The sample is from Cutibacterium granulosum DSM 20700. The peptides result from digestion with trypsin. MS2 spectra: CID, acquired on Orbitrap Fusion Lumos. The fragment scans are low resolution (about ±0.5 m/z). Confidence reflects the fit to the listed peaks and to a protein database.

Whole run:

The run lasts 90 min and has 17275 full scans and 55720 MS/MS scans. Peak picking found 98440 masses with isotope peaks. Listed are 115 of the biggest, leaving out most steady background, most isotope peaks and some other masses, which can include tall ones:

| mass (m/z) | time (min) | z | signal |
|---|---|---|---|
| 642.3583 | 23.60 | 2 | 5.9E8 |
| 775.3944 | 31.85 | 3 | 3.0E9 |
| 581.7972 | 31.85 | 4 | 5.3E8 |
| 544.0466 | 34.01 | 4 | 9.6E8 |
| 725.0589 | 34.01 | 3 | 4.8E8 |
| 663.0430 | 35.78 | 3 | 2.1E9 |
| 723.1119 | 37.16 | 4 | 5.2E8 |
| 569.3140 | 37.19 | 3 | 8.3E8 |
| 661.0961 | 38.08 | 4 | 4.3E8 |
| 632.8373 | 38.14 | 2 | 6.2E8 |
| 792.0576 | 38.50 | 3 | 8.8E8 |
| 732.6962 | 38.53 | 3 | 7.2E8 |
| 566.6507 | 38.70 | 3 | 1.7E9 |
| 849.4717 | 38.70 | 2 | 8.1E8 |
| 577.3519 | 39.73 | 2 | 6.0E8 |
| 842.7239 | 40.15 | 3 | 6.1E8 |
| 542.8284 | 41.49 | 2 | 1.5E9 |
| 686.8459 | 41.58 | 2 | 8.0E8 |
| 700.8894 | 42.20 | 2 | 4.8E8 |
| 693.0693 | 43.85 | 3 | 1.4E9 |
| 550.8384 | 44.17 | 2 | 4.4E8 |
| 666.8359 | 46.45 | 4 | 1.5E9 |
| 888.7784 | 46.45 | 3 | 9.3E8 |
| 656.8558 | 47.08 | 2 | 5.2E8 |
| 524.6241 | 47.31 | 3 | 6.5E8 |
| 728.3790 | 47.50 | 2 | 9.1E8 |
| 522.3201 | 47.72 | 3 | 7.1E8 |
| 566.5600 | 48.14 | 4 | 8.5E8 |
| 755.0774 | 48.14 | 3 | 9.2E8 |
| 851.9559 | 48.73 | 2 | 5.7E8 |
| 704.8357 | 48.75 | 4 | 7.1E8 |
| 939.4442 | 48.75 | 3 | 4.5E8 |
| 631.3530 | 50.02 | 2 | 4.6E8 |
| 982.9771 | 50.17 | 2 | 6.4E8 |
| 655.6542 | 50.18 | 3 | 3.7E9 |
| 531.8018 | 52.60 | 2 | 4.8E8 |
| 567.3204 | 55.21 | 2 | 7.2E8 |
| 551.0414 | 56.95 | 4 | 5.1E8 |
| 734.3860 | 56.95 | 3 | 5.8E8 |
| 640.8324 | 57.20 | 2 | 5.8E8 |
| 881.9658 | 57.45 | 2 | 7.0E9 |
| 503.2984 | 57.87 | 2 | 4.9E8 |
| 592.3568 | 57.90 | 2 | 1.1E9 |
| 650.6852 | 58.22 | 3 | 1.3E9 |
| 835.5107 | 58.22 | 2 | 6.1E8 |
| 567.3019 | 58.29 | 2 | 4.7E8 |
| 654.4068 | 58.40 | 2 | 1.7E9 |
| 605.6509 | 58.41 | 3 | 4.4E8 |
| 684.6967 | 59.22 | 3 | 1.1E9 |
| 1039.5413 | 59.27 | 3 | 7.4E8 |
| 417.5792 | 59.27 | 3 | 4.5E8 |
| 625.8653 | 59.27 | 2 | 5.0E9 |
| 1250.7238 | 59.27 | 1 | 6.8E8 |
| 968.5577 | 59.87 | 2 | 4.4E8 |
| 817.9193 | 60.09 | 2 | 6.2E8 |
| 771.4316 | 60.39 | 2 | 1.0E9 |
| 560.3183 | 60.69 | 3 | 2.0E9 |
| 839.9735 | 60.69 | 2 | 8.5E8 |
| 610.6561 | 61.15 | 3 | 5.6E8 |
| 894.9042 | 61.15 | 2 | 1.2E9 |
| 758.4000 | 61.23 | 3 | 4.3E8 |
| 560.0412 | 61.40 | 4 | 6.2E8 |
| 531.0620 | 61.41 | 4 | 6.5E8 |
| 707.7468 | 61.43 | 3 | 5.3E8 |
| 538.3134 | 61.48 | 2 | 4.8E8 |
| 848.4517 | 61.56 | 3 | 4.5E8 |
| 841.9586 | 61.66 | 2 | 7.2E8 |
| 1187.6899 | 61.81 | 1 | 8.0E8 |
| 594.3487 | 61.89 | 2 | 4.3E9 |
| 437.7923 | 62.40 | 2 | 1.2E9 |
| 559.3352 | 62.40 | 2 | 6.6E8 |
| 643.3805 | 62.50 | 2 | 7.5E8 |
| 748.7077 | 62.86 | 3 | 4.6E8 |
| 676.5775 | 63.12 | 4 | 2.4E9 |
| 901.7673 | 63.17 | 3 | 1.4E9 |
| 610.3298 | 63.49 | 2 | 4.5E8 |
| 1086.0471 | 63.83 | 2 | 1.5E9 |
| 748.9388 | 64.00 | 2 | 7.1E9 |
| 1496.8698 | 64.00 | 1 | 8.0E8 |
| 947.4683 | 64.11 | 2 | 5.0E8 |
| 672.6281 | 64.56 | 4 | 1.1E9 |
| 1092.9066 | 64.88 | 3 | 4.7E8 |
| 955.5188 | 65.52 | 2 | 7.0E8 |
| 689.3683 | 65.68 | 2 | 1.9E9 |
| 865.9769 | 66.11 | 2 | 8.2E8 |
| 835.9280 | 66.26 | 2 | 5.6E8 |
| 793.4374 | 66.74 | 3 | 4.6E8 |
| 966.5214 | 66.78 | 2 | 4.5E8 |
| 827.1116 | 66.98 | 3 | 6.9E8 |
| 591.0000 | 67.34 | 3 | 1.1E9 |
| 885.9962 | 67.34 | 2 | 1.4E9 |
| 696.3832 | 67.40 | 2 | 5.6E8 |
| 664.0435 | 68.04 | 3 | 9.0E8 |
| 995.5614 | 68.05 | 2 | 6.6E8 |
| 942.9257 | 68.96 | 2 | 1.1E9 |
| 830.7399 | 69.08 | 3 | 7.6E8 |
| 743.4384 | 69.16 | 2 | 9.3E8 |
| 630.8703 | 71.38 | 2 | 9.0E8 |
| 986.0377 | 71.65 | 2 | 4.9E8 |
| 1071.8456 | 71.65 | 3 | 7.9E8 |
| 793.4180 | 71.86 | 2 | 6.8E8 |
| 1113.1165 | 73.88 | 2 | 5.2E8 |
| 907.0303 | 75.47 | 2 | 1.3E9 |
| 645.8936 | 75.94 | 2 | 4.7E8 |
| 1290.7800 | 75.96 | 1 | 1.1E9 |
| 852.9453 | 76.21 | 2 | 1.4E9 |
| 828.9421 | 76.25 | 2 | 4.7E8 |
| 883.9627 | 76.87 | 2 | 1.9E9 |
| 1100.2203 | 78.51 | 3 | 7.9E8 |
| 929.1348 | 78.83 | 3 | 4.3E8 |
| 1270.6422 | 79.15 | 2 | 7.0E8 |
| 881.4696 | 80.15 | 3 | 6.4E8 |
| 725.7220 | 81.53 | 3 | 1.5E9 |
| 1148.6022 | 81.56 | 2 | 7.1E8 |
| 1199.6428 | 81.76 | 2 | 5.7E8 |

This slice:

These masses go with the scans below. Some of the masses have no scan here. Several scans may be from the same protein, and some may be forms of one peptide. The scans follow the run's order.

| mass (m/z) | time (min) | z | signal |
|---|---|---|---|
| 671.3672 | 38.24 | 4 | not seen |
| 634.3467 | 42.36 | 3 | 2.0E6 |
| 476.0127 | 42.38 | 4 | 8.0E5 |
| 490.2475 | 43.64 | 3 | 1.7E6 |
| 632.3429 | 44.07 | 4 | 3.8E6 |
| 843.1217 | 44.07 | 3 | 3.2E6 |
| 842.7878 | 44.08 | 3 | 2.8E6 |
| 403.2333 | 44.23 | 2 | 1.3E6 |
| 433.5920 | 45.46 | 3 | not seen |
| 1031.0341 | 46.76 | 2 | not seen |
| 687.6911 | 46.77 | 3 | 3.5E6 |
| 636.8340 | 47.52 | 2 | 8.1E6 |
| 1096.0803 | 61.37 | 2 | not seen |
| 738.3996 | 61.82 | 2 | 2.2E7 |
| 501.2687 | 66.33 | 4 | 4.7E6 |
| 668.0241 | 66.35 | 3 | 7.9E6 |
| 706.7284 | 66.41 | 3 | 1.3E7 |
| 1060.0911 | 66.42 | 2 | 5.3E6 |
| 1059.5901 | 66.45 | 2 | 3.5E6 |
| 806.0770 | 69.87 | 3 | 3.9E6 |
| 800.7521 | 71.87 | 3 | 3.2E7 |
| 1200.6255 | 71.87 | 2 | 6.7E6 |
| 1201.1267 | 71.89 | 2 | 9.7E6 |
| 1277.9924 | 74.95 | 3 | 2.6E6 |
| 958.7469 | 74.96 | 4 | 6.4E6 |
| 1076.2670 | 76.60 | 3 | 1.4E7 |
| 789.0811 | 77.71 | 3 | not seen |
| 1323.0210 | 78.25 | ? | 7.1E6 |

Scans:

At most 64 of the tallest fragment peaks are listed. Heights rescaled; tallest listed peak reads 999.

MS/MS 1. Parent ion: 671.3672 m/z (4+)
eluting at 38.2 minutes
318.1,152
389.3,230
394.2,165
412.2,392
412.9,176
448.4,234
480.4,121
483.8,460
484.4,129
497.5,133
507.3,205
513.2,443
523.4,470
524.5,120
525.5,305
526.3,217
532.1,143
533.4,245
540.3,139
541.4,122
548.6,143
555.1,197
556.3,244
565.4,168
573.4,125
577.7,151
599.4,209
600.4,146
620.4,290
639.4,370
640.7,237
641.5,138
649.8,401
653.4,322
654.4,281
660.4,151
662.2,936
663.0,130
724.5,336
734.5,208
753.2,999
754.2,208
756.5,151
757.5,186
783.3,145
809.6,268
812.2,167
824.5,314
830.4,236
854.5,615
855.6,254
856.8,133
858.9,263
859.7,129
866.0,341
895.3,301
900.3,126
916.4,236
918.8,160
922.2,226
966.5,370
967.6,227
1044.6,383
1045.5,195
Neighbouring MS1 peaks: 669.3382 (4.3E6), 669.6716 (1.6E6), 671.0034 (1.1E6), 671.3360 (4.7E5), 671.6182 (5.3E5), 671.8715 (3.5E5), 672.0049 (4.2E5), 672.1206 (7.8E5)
Fragment ions:
y6+	620.4
y7+ +H	757.5
y13++	724.5
y15++ +IG	809.6
y16++ +V	858.9
b4+	412.2
b5+ +Q	540.3
b6+ +V	639.4
b9+ +GGA	824.5
b9++	412.9
b10++ +A	448.4
b11+ +A	966.5
b11++	483.8
b4-H2O+	394.2
y5+ or b12++	533.4
y14++ or b8+	753.2
b11+ 13C	967.6
Putative peptide: RALAQVGGAAAVIGPHDEVLHSTVSAR
Match confidence: very strong, 99%

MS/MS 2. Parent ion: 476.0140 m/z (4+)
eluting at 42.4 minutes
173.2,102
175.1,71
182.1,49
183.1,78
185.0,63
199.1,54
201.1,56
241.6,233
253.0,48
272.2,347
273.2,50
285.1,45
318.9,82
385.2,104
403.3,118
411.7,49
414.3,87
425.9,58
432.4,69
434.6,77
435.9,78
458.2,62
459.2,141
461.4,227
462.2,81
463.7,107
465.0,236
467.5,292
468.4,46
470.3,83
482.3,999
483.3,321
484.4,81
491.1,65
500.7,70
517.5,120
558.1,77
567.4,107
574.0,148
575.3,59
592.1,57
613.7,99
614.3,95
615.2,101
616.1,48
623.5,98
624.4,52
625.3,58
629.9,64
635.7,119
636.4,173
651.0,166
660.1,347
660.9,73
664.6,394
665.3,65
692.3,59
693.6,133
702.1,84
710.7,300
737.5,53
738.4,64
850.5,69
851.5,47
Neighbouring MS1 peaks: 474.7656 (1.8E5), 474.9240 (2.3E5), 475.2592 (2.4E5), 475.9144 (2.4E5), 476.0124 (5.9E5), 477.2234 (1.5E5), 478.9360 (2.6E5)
Fragment ions:
y1+ +R	175.1
y2+ +P	272.2
y3+ +I	385.2
y4+ +P	482.3
y4++	241.6
b4+	458.2
b6+ +PH	692.3
b9++ +ELV	517.5
b10++ +L	574.0
b12++ +TA	660.1
b13++ +T	710.7
y6-H2O+	636.4
y7-H2O+	737.5
y7-NH3+	738.4
b12-H2O++	651.0
y4+ 13C	483.3
Putative peptide: DDARPHELVLTATPIPR
Match confidence: very strong, 99%

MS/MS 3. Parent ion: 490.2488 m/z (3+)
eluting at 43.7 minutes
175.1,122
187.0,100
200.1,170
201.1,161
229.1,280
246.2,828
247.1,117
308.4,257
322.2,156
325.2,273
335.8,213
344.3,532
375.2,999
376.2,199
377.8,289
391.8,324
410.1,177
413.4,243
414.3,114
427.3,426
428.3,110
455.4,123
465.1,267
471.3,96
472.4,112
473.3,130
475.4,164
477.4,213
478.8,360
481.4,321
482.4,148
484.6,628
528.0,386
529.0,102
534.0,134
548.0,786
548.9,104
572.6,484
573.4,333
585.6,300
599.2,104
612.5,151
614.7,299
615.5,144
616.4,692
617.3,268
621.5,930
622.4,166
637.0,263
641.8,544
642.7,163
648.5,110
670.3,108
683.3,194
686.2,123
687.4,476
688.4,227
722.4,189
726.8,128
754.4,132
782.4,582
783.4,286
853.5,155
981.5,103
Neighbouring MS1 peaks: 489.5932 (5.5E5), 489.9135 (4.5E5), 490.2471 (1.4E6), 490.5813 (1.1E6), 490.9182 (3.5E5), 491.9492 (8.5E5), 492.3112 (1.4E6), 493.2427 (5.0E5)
Fragment ions:
y1+ +R	175.1
y2+ +A	246.2
y3+ +E	375.2
y5+ +QL	616.4
y6+ +A	687.4
y6++	344.3
b6+	683.3
b7+ +V	782.4
b7++	391.8
b8+ +A	853.5
b8++	427.3
b9+ +Q	981.5
b10++ +L	548.0
b11++ +E	612.5
y4-NH3+	471.3
b2-H2O+ or y2-NH3+	229.1
precursor-H2O+++	484.6
y3+ 13C	376.2
y5+ 13C	617.3
y6+ 13C	688.4
b7+ 13C	783.4
Putative peptide: MDHADLVAQLEAR
Match confidence: strong, 90%

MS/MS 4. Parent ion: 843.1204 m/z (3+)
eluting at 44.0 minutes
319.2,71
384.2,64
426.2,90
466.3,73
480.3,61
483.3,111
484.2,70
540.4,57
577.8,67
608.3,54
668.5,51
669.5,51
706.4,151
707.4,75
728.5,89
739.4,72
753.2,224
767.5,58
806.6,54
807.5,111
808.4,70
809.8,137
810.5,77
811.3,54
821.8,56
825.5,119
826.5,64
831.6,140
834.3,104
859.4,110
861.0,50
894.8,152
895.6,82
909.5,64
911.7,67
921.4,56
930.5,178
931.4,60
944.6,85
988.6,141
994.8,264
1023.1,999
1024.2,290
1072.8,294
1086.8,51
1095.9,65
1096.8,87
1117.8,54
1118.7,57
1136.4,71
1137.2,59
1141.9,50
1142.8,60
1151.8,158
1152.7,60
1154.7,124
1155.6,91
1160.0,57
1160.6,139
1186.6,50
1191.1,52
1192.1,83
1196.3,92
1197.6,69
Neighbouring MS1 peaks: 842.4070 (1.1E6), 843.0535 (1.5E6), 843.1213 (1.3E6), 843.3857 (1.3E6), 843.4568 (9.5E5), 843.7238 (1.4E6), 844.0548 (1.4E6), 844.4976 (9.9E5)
Fragment ions: none made
Putative peptide: unknown

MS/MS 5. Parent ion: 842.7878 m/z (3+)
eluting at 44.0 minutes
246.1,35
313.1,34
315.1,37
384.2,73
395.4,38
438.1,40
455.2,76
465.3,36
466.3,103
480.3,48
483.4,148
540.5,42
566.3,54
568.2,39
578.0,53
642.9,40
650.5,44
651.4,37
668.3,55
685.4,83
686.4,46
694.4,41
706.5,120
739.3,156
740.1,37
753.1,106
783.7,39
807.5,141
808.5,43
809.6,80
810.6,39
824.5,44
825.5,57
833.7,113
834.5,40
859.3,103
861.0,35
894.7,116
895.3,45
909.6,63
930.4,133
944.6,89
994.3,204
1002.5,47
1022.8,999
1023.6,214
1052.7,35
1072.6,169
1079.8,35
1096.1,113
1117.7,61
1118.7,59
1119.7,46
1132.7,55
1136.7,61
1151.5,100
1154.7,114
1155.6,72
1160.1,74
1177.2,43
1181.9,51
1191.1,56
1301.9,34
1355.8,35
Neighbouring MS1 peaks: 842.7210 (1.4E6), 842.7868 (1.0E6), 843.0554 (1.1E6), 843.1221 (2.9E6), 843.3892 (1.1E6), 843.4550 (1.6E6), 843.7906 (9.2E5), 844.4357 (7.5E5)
Against scan 1, the neutral mass is about 156.10 Da lighter. Recurring here: that scan's y15++ and y16++. Shifted by that mass: scan 1's b5+ to 384.2 (b4+ here), b6+ to 483.4 (b5+ here), b9+ to 668.3 (b8+ here).
Fragment ions:
y2+ +AR	246.1
y14++	753.1
y15++ +I	809.6
y16++ +V	859.3
y17++ +A	894.7
y18++ +A	930.4
y20++ +GA	994.3
y21++ +G	1022.8
b4+	384.2
b5+ +V	483.4
b8+ +GGA	668.3
b11+ +AAV	909.6
b13+ +IG	1079.8
b5-H2O+	465.3
b5-NH3+	466.3
b8-H2O+	650.5
b9+ or y7-H2O+	739.3
Putative peptide: ALAQVGGAAAVIGPHDEVLHSTVSAR
Match confidence: strong, 90%

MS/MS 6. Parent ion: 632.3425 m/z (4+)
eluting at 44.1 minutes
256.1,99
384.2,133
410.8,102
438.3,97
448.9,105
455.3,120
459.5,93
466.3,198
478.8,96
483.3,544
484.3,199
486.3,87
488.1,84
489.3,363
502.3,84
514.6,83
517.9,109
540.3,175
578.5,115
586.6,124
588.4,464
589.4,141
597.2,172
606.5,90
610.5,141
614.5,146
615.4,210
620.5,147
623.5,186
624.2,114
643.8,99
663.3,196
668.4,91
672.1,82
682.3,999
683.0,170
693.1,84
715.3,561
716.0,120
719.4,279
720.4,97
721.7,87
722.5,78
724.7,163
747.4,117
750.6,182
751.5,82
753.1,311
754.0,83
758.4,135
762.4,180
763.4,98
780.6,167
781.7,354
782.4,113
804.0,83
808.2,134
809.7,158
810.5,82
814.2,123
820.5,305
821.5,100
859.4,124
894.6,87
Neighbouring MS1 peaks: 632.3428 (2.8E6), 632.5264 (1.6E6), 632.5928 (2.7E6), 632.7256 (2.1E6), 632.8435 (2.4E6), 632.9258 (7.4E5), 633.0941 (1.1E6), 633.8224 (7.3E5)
Same neutral mass as scan 5, in a different charge state and at about the same time. The peaks in common include scan 5's b4+, b5+, b8+, y14++, y15++ and y17++.
Fragment ions:
y13++	724.7
y14++ +G	753.1
y15++ +I	809.7
y17++ +AV	894.6
y21+++	682.3
y24+++ +AQV	781.7
b3+ +ALA	256.1
b4+ +Q	384.2
b5+ +V	483.3
b7+ +GG	597.2
b8+ +A	668.4
b9-NH3+	722.5
b6+ or b13++	540.3
y6+ or y18+++	620.5
y22+++ or b16++	715.3
b5+ 13C	484.3
Putative peptide: ALAQVGGAAAVIGPHDEVLHSTVSAR
Match confidence: very strong, 99%

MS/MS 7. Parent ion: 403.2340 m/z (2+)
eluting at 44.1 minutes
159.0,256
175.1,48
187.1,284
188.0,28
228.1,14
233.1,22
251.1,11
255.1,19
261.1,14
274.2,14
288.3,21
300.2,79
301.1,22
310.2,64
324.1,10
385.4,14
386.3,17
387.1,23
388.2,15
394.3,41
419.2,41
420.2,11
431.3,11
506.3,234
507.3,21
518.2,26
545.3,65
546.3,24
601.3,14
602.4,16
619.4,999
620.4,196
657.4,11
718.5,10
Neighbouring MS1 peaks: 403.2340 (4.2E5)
Fragment ions:
y1+ +R	175.1
y2+ +L	288.3
y3+ +M	419.2
y4+ +S	506.3
y5+ +L	619.4
y5++	310.2
b2+ +SV	187.1
b3+ +L	300.2
b4+ +S	387.1
b5+ +M	518.2
a2+	159.0
precursor-H2O++	394.3
y3+ 13C	420.2
y4+ 13C	507.3
y5+ 13C	620.4
Putative peptide: SVLSMLR
Match confidence: very strong, 99%

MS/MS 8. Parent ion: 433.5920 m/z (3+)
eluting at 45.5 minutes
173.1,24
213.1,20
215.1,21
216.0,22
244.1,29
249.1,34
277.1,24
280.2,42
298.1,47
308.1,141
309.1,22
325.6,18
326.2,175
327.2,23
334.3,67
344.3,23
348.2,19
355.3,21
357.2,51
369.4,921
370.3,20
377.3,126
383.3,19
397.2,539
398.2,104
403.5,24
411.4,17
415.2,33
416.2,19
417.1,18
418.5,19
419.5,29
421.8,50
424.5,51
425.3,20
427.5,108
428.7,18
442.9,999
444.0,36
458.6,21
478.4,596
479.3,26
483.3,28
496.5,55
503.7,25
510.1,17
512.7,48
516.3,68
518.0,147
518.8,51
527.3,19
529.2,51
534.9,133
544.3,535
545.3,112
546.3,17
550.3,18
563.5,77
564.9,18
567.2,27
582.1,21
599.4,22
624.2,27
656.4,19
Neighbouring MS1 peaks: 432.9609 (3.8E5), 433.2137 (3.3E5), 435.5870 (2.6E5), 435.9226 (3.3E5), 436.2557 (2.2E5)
Fragment ions:
y6++	369.4
y7++ +F	442.9
y8++ +A	478.4
y9++ +I	534.9
b3+ +ETI	344.3
b4+ +A	415.2
b3-H2O+	326.2
b4-H2O+	397.2
b4-H2O+ 13C	398.2
Putative peptide: ETIAFPLVRPR
Match confidence: strong, 95%

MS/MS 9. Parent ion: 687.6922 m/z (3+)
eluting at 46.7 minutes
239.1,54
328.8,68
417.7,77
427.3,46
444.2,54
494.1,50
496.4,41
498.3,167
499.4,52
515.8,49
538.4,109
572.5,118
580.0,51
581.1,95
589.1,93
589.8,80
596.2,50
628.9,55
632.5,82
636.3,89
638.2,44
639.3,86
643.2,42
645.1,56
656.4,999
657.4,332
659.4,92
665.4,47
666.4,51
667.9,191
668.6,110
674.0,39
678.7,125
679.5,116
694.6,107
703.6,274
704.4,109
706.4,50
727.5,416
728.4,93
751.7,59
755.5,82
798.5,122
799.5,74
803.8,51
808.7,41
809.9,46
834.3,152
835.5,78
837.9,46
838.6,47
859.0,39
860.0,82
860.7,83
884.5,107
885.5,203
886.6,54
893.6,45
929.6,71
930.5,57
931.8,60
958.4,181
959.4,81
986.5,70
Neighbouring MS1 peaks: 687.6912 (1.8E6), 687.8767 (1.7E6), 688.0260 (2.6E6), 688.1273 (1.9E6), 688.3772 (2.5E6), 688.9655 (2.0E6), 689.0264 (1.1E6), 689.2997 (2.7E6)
Fragment ions:
y4+	444.2
y6+ +PD	656.4
y7+ +A	727.5
y8+ +A	798.5
y9+ +S	885.5
y10+ +T	986.5
b10++	538.4
b11++ +T	589.1
b12++ +S	632.5
b13++ +A	667.9
b14++ +A	703.6
b17++ +PDT	860.0
y4-NH3+	427.3
b6-H2O+	572.5
b14-H2O++	694.6
y6+ 13C	657.4
y7+ 13C	728.4
y8+ 13C	799.5
y9+ 13C	886.6
Putative peptide: GQHPGLC(cam)LLVTSAAPDTPAR
Match confidence: strong, 90%

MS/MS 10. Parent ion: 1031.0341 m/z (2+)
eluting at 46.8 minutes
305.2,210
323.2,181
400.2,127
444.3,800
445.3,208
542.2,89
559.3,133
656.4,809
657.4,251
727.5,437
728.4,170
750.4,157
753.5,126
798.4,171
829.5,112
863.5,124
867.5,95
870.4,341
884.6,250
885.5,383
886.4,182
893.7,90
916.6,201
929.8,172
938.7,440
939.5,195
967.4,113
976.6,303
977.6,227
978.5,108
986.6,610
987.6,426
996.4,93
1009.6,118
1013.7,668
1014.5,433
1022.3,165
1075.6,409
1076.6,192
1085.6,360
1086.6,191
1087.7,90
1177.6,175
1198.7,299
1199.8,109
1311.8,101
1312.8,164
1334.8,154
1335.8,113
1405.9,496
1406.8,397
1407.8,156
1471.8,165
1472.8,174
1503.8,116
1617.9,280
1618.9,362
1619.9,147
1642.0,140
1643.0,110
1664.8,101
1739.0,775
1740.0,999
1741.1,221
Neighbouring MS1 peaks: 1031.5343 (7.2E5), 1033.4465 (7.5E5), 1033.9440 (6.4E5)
Same neutral mass as scan 9, at another charge and at about the same time. Recurring here: scan 9's y4+, y6+, y7+, y8+, y9+ and y10+.
Fragment ions:
y4+	444.3
y5+ +D	559.3
y6+ +P	656.4
y7+ +A	727.5
y8+ +A	798.4
y9+ +S	885.5
y10+ +T	986.6
y11+ +V	1085.6
y12+ +L	1198.7
y13+ +L	1311.8
y14+ +C(cam)	1471.8
y16+ +GL	1642.0
y17+ +P	1739.0
y17++	870.4
y18++ +H	938.7
b3+ +GQH	323.2
b7+	750.4
b8+ +L	863.5
b9+ +L	976.6
b10+ +V	1075.6
b13+ +TSA	1334.8
b14+ +A	1405.9
b16+ +PD	1617.9
y5-NH3+	542.2
y9-H2O+	867.5
y18-H2O++	929.8
b3-H2O+	305.2
precursor-H2O++	1022.3
y4+ 13C	445.3
y6+ 13C	657.4
y7+ 13C	728.4
y9+ 13C	886.4
b9+ 13C	977.6
y10+ 13C	987.6
b10+ 13C	1076.6
y11+ 13C	1086.6
y12+ 13C	1199.8
b13+ 13C	1335.8
b14+ 13C	1406.8
y14+ 13C	1472.8
y16+ 13C	1643.0
y17+ 13C	1740.0
Putative peptide: GQHPGLC(cam)LLVTSAAPDTPAR
Match confidence: very strong, 99%

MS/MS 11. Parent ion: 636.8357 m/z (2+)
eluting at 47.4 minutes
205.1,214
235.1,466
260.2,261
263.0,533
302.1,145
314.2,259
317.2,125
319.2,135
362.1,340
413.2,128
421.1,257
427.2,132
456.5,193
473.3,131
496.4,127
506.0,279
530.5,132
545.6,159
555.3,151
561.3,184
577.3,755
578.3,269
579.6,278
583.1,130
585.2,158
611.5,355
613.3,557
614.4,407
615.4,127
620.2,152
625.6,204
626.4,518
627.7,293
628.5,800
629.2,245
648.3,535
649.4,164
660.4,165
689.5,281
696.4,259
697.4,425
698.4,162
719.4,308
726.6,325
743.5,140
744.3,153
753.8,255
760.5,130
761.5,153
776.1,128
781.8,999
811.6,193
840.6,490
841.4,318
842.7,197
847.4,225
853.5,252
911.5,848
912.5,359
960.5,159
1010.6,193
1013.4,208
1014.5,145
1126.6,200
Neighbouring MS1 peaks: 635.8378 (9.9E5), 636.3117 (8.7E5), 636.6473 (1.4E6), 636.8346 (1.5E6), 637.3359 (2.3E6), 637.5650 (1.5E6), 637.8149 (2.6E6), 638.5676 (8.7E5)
Fragment ions:
y2+ +LK	260.2
y5+ +SHE	613.3
y7+ +NI	840.6
y8+ +A	911.5
y8++	456.5
y9+ +V	1010.6
y9++	506.0
y10++ +F	579.6
b2+ +DF	263.0
b3+ +V	362.1
b6+ +ANI	660.4
b9+ +SHE	1013.4
b10+ +L	1126.6
a2+	235.1
precursor-H2O++	627.7
y8+ 13C	912.5
b9+ 13C	1014.5
Putative peptide: DFVANISHELK
Match confidence: very strong, 99%

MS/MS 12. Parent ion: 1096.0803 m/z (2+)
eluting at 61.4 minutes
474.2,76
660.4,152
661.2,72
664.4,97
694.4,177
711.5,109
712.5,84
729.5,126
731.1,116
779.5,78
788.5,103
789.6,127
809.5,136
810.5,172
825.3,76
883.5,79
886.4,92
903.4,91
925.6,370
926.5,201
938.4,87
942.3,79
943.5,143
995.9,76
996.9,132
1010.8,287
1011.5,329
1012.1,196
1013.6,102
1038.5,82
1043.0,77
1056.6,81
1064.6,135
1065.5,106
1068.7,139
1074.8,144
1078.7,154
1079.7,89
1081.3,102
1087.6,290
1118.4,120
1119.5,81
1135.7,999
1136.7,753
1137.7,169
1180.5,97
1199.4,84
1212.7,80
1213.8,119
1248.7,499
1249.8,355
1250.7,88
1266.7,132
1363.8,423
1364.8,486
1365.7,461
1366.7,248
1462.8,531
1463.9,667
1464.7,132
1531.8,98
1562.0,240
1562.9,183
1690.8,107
Fragment ions:
y5+	660.4
y6+ +Q	788.5
y7+ +H	925.6
y8+ +I	1038.5
y9+ +P	1135.7
y10+ +L	1248.7
y11+ +D	1363.8
y12+ +V	1462.8
y13+ +V	1562.0
y17++	995.9
b7+	729.5
b9+ +VD	943.5
b10+ +L	1056.6
b12+ +PI	1266.7
b14+ +HQ	1531.8
b7-H2O+	711.5
b8-H2O+	810.5
y5+ 13C	661.2
y9+ 13C	1136.7
y10+ 13C	1249.8
y13+ 13C	1562.9
Putative peptide: AEVQTTVVDLPIHQAWLDR
Match confidence: very strong, 99%

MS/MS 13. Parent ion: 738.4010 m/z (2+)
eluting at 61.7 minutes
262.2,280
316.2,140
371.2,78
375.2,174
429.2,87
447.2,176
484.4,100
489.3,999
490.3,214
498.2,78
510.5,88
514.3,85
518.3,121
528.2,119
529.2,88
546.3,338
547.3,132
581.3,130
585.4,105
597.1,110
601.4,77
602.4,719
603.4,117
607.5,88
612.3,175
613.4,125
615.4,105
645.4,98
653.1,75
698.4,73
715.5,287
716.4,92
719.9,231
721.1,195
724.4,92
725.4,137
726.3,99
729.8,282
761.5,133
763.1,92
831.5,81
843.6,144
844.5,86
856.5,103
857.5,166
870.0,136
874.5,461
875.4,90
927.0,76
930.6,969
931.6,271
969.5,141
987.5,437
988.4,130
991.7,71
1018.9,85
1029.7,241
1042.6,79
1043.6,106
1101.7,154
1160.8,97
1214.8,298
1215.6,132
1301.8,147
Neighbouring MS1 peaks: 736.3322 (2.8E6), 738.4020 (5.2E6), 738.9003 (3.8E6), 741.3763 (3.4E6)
Fragment ions:
y2+ +SR	262.2
y3+ +L	375.2
y4+ +N	489.3
y5+ +I	602.4
y6+ +I	715.5
y7+ +Q	843.6
y8+ +S	930.6
y9+ +V	1029.7
y10+ +M	1160.8
y11++ +E	645.4
b3+ +VSE	316.2
b4+ +M	447.2
b5+ +V	546.3
b7+ +SQ	761.5
b8+ +I	874.5
b9+ +I	987.5
b10+ +N	1101.7
b11+ +L	1214.8
b12+ +S	1301.8
y5-NH3+	585.4
y6-NH3+	698.4
b4-H2O+	429.2
b6-H2O+	615.4
b8-H2O+	856.5
b8-NH3+	857.5
b9-H2O+	969.5
a5+	518.3
y4+ 13C	490.3
b5+ 13C	547.3
y5+ 13C	603.4
y6+ 13C	716.4
y7+ 13C	844.5
b8+ 13C	875.4
y8+ 13C	931.6
b9+ 13C	988.4
b11+ 13C	1215.6
Putative peptide: VSEMVSQIINLSR
Match confidence: very strong, 99%

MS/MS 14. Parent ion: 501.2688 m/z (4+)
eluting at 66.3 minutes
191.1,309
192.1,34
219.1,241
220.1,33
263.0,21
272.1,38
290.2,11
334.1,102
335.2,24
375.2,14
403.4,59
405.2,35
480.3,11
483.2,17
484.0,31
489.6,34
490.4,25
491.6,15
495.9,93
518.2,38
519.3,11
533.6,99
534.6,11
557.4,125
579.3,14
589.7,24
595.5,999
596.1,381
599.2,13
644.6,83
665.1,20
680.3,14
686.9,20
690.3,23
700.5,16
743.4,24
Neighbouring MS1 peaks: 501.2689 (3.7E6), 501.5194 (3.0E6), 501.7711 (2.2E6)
Fragment ions:
y2+ +PR	272.1
y7++	403.4
y11++	596.1
y14+++ +GVH	495.9
y15+++ +L	533.6
y17+++ +DA	595.5
y18+++ +F	644.6
b2+ +AF	219.1
b3+ +D	334.1
b4+ +A	405.2
b5+ +L	518.2
a2+	191.1
y16+++ or b6-H2O+	557.4
b5+ 13C	519.3
Putative peptide: AFDALGVHDVGDLLGHLPR
Match confidence: very strong, 99%

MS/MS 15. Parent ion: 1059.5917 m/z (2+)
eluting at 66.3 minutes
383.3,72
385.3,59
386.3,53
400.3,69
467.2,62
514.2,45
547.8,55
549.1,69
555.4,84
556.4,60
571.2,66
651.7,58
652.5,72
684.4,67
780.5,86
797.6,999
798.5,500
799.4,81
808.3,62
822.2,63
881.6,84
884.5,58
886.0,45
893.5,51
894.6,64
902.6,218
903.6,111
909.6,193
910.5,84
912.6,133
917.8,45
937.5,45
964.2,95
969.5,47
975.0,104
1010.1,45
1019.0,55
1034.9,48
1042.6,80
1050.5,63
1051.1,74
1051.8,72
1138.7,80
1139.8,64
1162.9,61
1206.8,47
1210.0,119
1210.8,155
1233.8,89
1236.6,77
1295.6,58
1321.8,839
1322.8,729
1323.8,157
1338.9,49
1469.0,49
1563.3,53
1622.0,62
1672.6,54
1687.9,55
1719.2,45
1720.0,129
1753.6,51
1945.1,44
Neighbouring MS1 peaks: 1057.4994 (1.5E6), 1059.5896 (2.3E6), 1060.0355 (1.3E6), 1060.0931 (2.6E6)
Fragment ions:
y3+ +PQR	400.3
y5+ +GN	571.2
y6+ +L	684.4
y7+ +L	797.6
y8+ +D	912.6
y10+ +LL	1138.7
y12+ +EA	1338.9
y18++	975.0
b8+	780.5
b9+ +E	909.6
b12+ +ALL	1206.8
b13+ +D	1321.8
b17+	1719.2
y3-NH3+	383.3
y8-H2O+	894.6
a9+	881.6
y7+ 13C	798.5
b9+ 13C	910.5
y10+ 13C	1139.8
b13+ 13C	1322.8
Putative peptide: IGPGLGREEALLDLLGNPQR
Match confidence: very strong, 99%

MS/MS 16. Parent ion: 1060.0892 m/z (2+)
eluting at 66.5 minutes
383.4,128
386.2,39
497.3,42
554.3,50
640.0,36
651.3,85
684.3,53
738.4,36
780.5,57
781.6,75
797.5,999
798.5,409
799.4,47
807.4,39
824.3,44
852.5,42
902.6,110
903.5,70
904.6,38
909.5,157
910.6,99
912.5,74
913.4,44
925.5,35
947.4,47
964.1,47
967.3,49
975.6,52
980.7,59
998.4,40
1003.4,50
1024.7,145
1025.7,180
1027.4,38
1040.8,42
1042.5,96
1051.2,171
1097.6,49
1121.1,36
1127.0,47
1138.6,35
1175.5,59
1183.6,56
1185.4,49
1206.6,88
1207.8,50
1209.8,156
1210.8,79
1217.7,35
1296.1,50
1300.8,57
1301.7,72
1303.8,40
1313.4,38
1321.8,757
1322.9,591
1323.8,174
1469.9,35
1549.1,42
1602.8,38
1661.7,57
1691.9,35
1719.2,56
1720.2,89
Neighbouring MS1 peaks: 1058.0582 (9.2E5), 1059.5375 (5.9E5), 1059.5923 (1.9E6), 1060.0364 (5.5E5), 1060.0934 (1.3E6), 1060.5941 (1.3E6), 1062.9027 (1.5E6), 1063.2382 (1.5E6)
Fragment ions:
y6+	684.3
y7+ +L	797.5
y8+ +D	912.5
y9+ +L	1025.7
y10+ +L	1138.6
y11+ +A	1209.8
b7+	651.3
b9+ +EE	909.5
b10+ +A	980.7
b12+ +LL	1206.6
b13+ +D	1321.8
b17+	1719.2
y3-NH3+	383.4
y4-NH3+	497.3
y5-NH3+	554.3
b13-H2O+	1303.8
y7+ 13C	798.5
b9+ 13C	910.6
y8+ 13C	913.4
b12+ 13C	1207.8
y11+ 13C	1210.8
b13+ 13C	1322.9
Putative peptide: IGPGLGREEALLDLLGNPQR as its M+1 isotope
Match confidence: very strong, 99%

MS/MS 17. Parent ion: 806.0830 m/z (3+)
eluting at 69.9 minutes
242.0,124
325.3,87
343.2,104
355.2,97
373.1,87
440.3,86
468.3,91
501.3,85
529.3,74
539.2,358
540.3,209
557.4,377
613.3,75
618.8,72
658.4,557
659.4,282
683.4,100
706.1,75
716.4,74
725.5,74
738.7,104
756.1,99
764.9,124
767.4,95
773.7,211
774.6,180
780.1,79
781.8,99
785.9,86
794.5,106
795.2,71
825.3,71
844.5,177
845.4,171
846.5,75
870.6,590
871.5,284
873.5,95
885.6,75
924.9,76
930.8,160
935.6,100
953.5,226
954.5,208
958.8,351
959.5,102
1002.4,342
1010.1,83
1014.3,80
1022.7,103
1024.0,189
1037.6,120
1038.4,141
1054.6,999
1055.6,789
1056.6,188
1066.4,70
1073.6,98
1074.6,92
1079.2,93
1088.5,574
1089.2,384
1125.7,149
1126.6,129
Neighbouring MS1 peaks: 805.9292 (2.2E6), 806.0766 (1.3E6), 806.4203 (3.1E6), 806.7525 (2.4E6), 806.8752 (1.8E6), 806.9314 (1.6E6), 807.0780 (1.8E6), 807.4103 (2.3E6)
Fragment ions:
y6+	716.4
y9+ +PLF	1073.6
y17++	958.8
y18++ +S	1002.4
y19++ +A	1037.6
y20++ +T	1088.5
b2+ +LQ	242.0
b3+ +T	343.2
b5+ +AS	501.3
y8-NH3+	959.5
y20-H2O++	1079.2
b17-H2O++	870.6
Putative peptide: LQTASGPLGELYLPLFGEHM(ox)AR
Match confidence: strong, 90%

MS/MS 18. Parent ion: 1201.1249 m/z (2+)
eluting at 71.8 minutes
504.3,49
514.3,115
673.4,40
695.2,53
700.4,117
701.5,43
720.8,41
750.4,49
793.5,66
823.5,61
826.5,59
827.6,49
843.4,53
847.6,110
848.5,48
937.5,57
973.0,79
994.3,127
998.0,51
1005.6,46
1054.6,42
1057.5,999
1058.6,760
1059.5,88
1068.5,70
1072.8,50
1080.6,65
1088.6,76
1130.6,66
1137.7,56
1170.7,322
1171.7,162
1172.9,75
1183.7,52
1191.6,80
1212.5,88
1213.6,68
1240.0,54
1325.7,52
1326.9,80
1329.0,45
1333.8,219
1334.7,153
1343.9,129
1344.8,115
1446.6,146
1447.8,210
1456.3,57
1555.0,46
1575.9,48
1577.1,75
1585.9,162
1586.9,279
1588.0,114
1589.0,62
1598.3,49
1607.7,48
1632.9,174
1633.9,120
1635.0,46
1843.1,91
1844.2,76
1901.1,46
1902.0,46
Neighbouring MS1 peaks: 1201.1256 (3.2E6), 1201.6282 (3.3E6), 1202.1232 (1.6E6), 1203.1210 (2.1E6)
Fragment ions:
y4+	514.3
y6+ +GE	700.4
y7+ +F	847.6
y9+ +PL	1057.5
y10+ +L	1170.7
y11+ +Y	1333.8
y12+ +L	1446.6
y13+ +E	1575.9
y14+ +G	1632.9
y16+ +PL	1843.1
y18++ +SG	994.3
b13+	1343.9
b8-H2O+	750.4
b10-NH3+	937.5
b13-H2O+	1325.7
b13-NH3+	1326.9
precursor-H2O++	1191.6
y6+ 13C	701.5
y7+ 13C	848.5
y9+ 13C	1058.6
y10+ 13C	1171.7
y11+ 13C	1334.7
b13+ 13C	1344.8
y14+ 13C	1633.9
y16+ 13C	1844.2
Putative peptide: LQTASGPLGELYLPLFGEHMAR as its M+1 isotope
Match confidence: very strong, 98%

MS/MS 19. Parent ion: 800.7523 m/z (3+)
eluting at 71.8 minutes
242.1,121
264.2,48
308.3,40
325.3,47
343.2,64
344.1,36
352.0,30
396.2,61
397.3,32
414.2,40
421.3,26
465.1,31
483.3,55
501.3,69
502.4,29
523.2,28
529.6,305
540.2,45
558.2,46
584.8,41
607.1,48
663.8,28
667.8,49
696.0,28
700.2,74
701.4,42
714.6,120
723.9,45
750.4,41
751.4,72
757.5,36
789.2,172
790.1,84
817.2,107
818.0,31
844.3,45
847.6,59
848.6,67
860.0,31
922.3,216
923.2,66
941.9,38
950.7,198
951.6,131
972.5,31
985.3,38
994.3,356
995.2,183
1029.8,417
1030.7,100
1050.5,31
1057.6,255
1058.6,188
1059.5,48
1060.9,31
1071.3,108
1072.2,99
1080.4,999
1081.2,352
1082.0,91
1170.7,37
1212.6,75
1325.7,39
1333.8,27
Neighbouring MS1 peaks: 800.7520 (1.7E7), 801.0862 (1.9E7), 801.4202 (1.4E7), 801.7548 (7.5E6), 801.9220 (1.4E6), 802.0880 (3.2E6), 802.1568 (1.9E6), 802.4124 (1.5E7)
Against scan 17, the neutral mass is about 15.99 Da lighter. Shared peaks include that scan's b2+, b3+ and b5+. Moved by the same mass, divided by the ion's charge: scan 17's y6+ to 700.2, y9+ to 1057.6, y17++ to 950.7, y18++ to 994.3, y19++ to 1029.8.
Fragment ions:
y6+	700.2
y9+ +PLF	1057.6
y9++	529.6
y10+ +L	1170.7
y11+ +Y	1333.8
y12++ +L	723.9
y14++ +GE	817.2
y16++ +PL	922.3
y17++ +G	950.7
y18++ +S	994.3
y19++ +A	1029.8
y20++ +T	1080.4
b2+ +LQ	242.1
b3+ +T	343.2
b4+ +A	414.2
b5+ +S	501.3
b6+ +G	558.2
b4-H2O+	396.2
b6-H2O+	540.2
b8-H2O+	750.4
b8-NH3+	751.4
b12-H2O+	1212.6
b13-H2O+	1325.7
y20-H2O++ or y20-NH3++	1071.3
b5+ 13C	502.4
y6+ 13C	701.4
y9+ 13C	1058.6
Putative peptide: LQTASGPLGELYLPLFGEHMAR
Match confidence: very strong, 99%

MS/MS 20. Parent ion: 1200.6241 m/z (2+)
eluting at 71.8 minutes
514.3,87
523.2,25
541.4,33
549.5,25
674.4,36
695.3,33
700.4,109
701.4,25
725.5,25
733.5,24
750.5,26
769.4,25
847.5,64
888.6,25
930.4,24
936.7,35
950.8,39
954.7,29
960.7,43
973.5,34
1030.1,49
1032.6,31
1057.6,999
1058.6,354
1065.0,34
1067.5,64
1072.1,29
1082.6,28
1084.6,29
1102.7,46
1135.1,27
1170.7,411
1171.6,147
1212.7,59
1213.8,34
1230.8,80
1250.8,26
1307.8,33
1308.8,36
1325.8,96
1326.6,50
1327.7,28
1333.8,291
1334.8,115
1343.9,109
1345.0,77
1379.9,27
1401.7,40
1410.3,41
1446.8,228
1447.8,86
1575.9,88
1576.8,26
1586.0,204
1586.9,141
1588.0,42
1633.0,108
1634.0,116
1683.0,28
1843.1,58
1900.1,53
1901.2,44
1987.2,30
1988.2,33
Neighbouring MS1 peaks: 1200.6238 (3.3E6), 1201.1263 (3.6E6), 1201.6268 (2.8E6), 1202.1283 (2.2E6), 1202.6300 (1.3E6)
Same neutral mass as scan 19, in a different charge state and at about the same time. The peaks in common include that scan's y6+, y9+, y10+, y11+ and y17++.
Fragment ions:
y4+	514.3
y6+ +GE	700.4
y7+ +F	847.5
y8+ +L	960.7
y9+ +P	1057.6
y10+ +L	1170.7
y11+ +Y	1333.8
y12+ +L	1446.8
y13+ +E	1575.9
y14+ +G	1633.0
y16+ +PL	1843.1
y17+ +G	1900.1
y17++	950.8
y18+ +S	1987.2
b10+	954.7
b12+ +LY	1230.8
b13+ +L	1343.9
b6-NH3+	541.4
b8-H2O+	750.5
b10-H2O+	936.7
b12-H2O+	1212.7
b13-H2O+	1325.8
b16-H2O+	1683.0
y6+ 13C	701.4
y9+ 13C	1058.6
y10+ 13C	1171.6
b13-H2O+ 13C	1326.6
y11+ 13C	1334.8
b13+ 13C	1345.0
y12+ 13C	1447.8
y13+ 13C	1576.8
y14+ 13C	1634.0
y17+ 13C	1901.2
y18+ 13C	1988.2
Putative peptide: LQTASGPLGELYLPLFGEHMAR
Match confidence: very strong, 99%

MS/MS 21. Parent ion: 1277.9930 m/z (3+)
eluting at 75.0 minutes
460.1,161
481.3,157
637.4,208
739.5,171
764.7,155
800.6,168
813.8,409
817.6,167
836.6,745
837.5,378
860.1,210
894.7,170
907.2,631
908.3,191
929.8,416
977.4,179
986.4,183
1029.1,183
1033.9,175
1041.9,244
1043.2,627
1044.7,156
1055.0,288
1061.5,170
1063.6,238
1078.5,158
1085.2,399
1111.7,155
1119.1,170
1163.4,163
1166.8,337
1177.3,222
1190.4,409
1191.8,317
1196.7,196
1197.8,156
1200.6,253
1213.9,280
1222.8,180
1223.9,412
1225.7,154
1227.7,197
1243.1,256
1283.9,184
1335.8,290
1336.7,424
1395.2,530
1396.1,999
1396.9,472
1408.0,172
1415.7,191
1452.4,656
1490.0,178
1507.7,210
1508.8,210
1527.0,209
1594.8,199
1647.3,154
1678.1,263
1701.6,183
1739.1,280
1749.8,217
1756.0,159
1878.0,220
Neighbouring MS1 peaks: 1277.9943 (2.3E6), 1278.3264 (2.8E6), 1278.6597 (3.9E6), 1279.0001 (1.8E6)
Fragment ions:
y8+	929.8
y9+ +D	1044.7
y10+ +F	1191.8
y13+ +TQS	1507.7
y15+ +GL	1678.1
y23++	1200.6
b8+	836.6
b12+	1335.8
b17++	907.2
b19++ +SA	986.4
b21++ +LA	1078.5
b23++ +GL	1163.4
b24++ +T	1213.9
b28++	1452.4
b30+++ +FH	1063.6
b34+++	1190.4
b19-H2O++	977.4
b20-H2O++	1033.9
y28-H2O++ or y13-H2O+	1490.0
b8+ 13C	837.5
y13+ 13C	1508.8
Putative peptide: RAPAIVLDTFHNPHGADSALAGLTQSFDFHPLVAVF
Match confidence: strong, 90%

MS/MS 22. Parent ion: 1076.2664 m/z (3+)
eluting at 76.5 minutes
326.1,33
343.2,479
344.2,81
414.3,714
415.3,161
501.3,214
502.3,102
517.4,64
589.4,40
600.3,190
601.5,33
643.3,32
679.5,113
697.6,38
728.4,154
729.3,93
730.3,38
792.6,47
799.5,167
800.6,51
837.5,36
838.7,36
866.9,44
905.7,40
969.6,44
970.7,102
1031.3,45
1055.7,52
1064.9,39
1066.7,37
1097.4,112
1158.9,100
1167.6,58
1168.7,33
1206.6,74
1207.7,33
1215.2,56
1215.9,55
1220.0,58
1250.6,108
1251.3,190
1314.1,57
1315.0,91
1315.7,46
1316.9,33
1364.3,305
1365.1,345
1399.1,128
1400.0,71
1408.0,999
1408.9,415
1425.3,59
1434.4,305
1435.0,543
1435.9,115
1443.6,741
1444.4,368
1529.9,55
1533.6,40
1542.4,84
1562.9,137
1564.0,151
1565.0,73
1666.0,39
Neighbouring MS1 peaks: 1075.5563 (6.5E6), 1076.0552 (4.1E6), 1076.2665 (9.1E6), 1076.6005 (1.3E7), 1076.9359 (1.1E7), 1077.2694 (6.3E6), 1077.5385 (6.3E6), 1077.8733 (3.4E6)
Fragment ions:
y3+ +PAR	343.2
y4+ +A	414.3
y5+ +S	501.3
y6+ +V	600.3
y7+ +Q	728.4
y8+ +A	799.5
y10+ +GL	969.6
y11+ +Q	1097.4
b12+	1066.7
b13+ +T	1167.6
b17+	1562.9
b26++	1250.6
y3-NH3+	326.1
b14-H2O+	1206.6
y4+ 13C	415.3
y6+ 13C	601.5
y7+ 13C	729.3
y8+ 13C	800.6
b13+ 13C	1168.7
b17+ 13C	1564.0
Putative peptide: NAALAVAAAEALTGPLKPDIIEQGLAQVSAPAR
Match confidence: strong, 90%

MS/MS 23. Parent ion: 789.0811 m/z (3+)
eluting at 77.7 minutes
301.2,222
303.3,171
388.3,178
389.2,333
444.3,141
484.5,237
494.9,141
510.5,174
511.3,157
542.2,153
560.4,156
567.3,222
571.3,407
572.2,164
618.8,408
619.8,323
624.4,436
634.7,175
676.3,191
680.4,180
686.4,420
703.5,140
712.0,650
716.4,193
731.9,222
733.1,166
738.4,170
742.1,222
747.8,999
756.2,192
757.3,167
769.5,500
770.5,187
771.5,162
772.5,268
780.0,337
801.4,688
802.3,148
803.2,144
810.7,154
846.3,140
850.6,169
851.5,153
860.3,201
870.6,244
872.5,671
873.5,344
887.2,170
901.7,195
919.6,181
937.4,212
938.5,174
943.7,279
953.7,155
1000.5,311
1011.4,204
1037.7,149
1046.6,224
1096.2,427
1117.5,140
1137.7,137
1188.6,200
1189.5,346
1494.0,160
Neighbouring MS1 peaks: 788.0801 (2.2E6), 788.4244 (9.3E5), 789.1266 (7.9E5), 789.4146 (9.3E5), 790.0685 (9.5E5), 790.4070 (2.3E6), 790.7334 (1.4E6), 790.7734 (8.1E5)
Fragment ions:
y5+	571.3
y6+ +D	686.4
y7+ +D	801.4
y8+ +A	872.5
y10+ +GA	1000.5
b7+	624.4
b9+ +IL	850.6
b12+ +SEA	1137.7
b13++ +V	618.8
b15++ +EG	712.0
b16+ +A	1494.0
b16++	747.8
b22++	1046.6
b23++ +V	1096.2
b10-H2O+	919.6
b12-H2O++	560.4
b16-H2O++	738.4
b22-H2O++	1037.7
y5+ 13C	572.2
y7+ 13C	802.3
y8+ 13C	873.5
Putative peptide: TPIGAIAILSEAVEGAADDPEAVR
Match confidence: strong, 90%

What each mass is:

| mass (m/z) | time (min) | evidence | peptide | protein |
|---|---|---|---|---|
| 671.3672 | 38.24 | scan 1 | RALAQVGGAAAVIGPHDEVLHSTVSAR | Sensor-like histidine kinase SenX3 (U1GFL4) |
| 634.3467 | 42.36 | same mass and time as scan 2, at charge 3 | DDARPHELVLTATPIPR | ATP-dependent DNA helicase RecG (A0A9X5LWK1) |
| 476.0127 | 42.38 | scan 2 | DDARPHELVLTATPIPR | ATP-dependent DNA helicase RecG (A0A9X5LWK1) |
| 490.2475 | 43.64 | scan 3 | MDHADLVAQLEAR | Dihydrofolate synthase/folylpolyglutamate synthase (A0A9X5R252) |
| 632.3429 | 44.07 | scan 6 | ALAQVGGAAAVIGPHDEVLHSTVSAR | Sensor-like histidine kinase SenX3 (U1GFL4) |
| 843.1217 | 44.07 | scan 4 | unknown | - |
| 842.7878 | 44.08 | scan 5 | ALAQVGGAAAVIGPHDEVLHSTVSAR | Sensor-like histidine kinase SenX3 (U1GFL4) |
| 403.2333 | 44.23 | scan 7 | SVLSMLR | ATP-dependent DNA helicase RecG (A0A9X5LWK1) |
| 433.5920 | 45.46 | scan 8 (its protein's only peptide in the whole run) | ETIAFPLVRPR | lysS (rests on one peptide) |
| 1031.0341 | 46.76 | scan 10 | GQHPGLC(cam)LLVTSAAPDTPAR | ATP-dependent DNA helicase RecG (A0A9X5LWK1) |
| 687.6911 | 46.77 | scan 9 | GQHPGLC(cam)LLVTSAAPDTPAR | ATP-dependent DNA helicase RecG (A0A9X5LWK1) |
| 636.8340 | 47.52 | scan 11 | DFVANISHELK | Sensor-like histidine kinase SenX3 (U1GFL4) |
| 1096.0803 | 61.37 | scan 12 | AEVQTTVVDLPIHQAWLDR | ATP-dependent DNA helicase RecG (A0A9X5LWK1) |
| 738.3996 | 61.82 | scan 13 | VSEMVSQIINLSR | Sensor-like histidine kinase SenX3 (U1GFL4) |
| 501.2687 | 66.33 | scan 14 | AFDALGVHDVGDLLGHLPR | ATP-dependent DNA helicase RecG (A0A9X5LWK1) |
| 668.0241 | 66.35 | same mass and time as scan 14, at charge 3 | AFDALGVHDVGDLLGHLPR | ATP-dependent DNA helicase RecG (A0A9X5LWK1) |
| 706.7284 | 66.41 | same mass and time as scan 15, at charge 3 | IGPGLGREEALLDLLGNPQR | Dihydrofolate synthase/folylpolyglutamate synthase (A0A9X5R252) |
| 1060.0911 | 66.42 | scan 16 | IGPGLGREEALLDLLGNPQR as its M+1 isotope | Dihydrofolate synthase/folylpolyglutamate synthase (A0A9X5R252) |
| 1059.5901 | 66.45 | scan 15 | IGPGLGREEALLDLLGNPQR | Dihydrofolate synthase/folylpolyglutamate synthase (A0A9X5R252) |
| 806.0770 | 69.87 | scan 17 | LQTASGPLGELYLPLFGEHM(ox)AR | Dihydrofolate synthase/folylpolyglutamate synthase (A0A9X5R252) |
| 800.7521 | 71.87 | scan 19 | LQTASGPLGELYLPLFGEHMAR | Dihydrofolate synthase/folylpolyglutamate synthase (A0A9X5R252) |
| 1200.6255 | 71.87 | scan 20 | LQTASGPLGELYLPLFGEHMAR | Dihydrofolate synthase/folylpolyglutamate synthase (A0A9X5R252) |
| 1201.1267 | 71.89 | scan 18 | LQTASGPLGELYLPLFGEHMAR as its M+1 isotope | Dihydrofolate synthase/folylpolyglutamate synthase (A0A9X5R252) |
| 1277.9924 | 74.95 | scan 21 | RAPAIVLDTFHNPHGADSALAGLTQSFDFHPLVAVF | Dihydrofolate synthase/folylpolyglutamate synthase (A0A9X5R252) |
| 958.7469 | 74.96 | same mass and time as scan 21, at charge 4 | RAPAIVLDTFHNPHGADSALAGLTQSFDFHPLVAVF | Dihydrofolate synthase/folylpolyglutamate synthase (A0A9X5R252) |
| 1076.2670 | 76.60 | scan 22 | NAALAVAAAEALTGPLKPDIIEQGLAQVSAPAR | Dihydrofolate synthase/folylpolyglutamate synthase (A0A9X5R252) |
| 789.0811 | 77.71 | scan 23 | TPIGAIAILSEAVEGAADDPEAVR | Sensor-like histidine kinase SenX3 (U1GFL4) |
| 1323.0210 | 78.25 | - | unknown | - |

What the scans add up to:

- Scans 1, 5, 6, 11, 13 and 23: 5 peptides of Sensor-like histidine kinase SenX3 (H641_04638, U1GFL4). These scans cover residues 50-76, 155-189 and 202-214 of its 405 residues.
- Scans 2, 7, 9, 10, 12 and 14: 5 peptides of ATP-dependent DNA helicase RecG (L860_02995, A0A9X5LWK1). These scans cover residues 36-54, 453-469, 492-510, 658-677 and 714-720 of its 767 residues.
- Scans 3, 15, 16, 17, 18, 19, 20, 21 and 22: 5 peptides of Dihydrofolate synthase/folylpolyglutamate synthase (L860_02130, A0A9X5R252). These scans cover residues 1-13, 19-38, 244-298 and 304-339 of its 485 residues.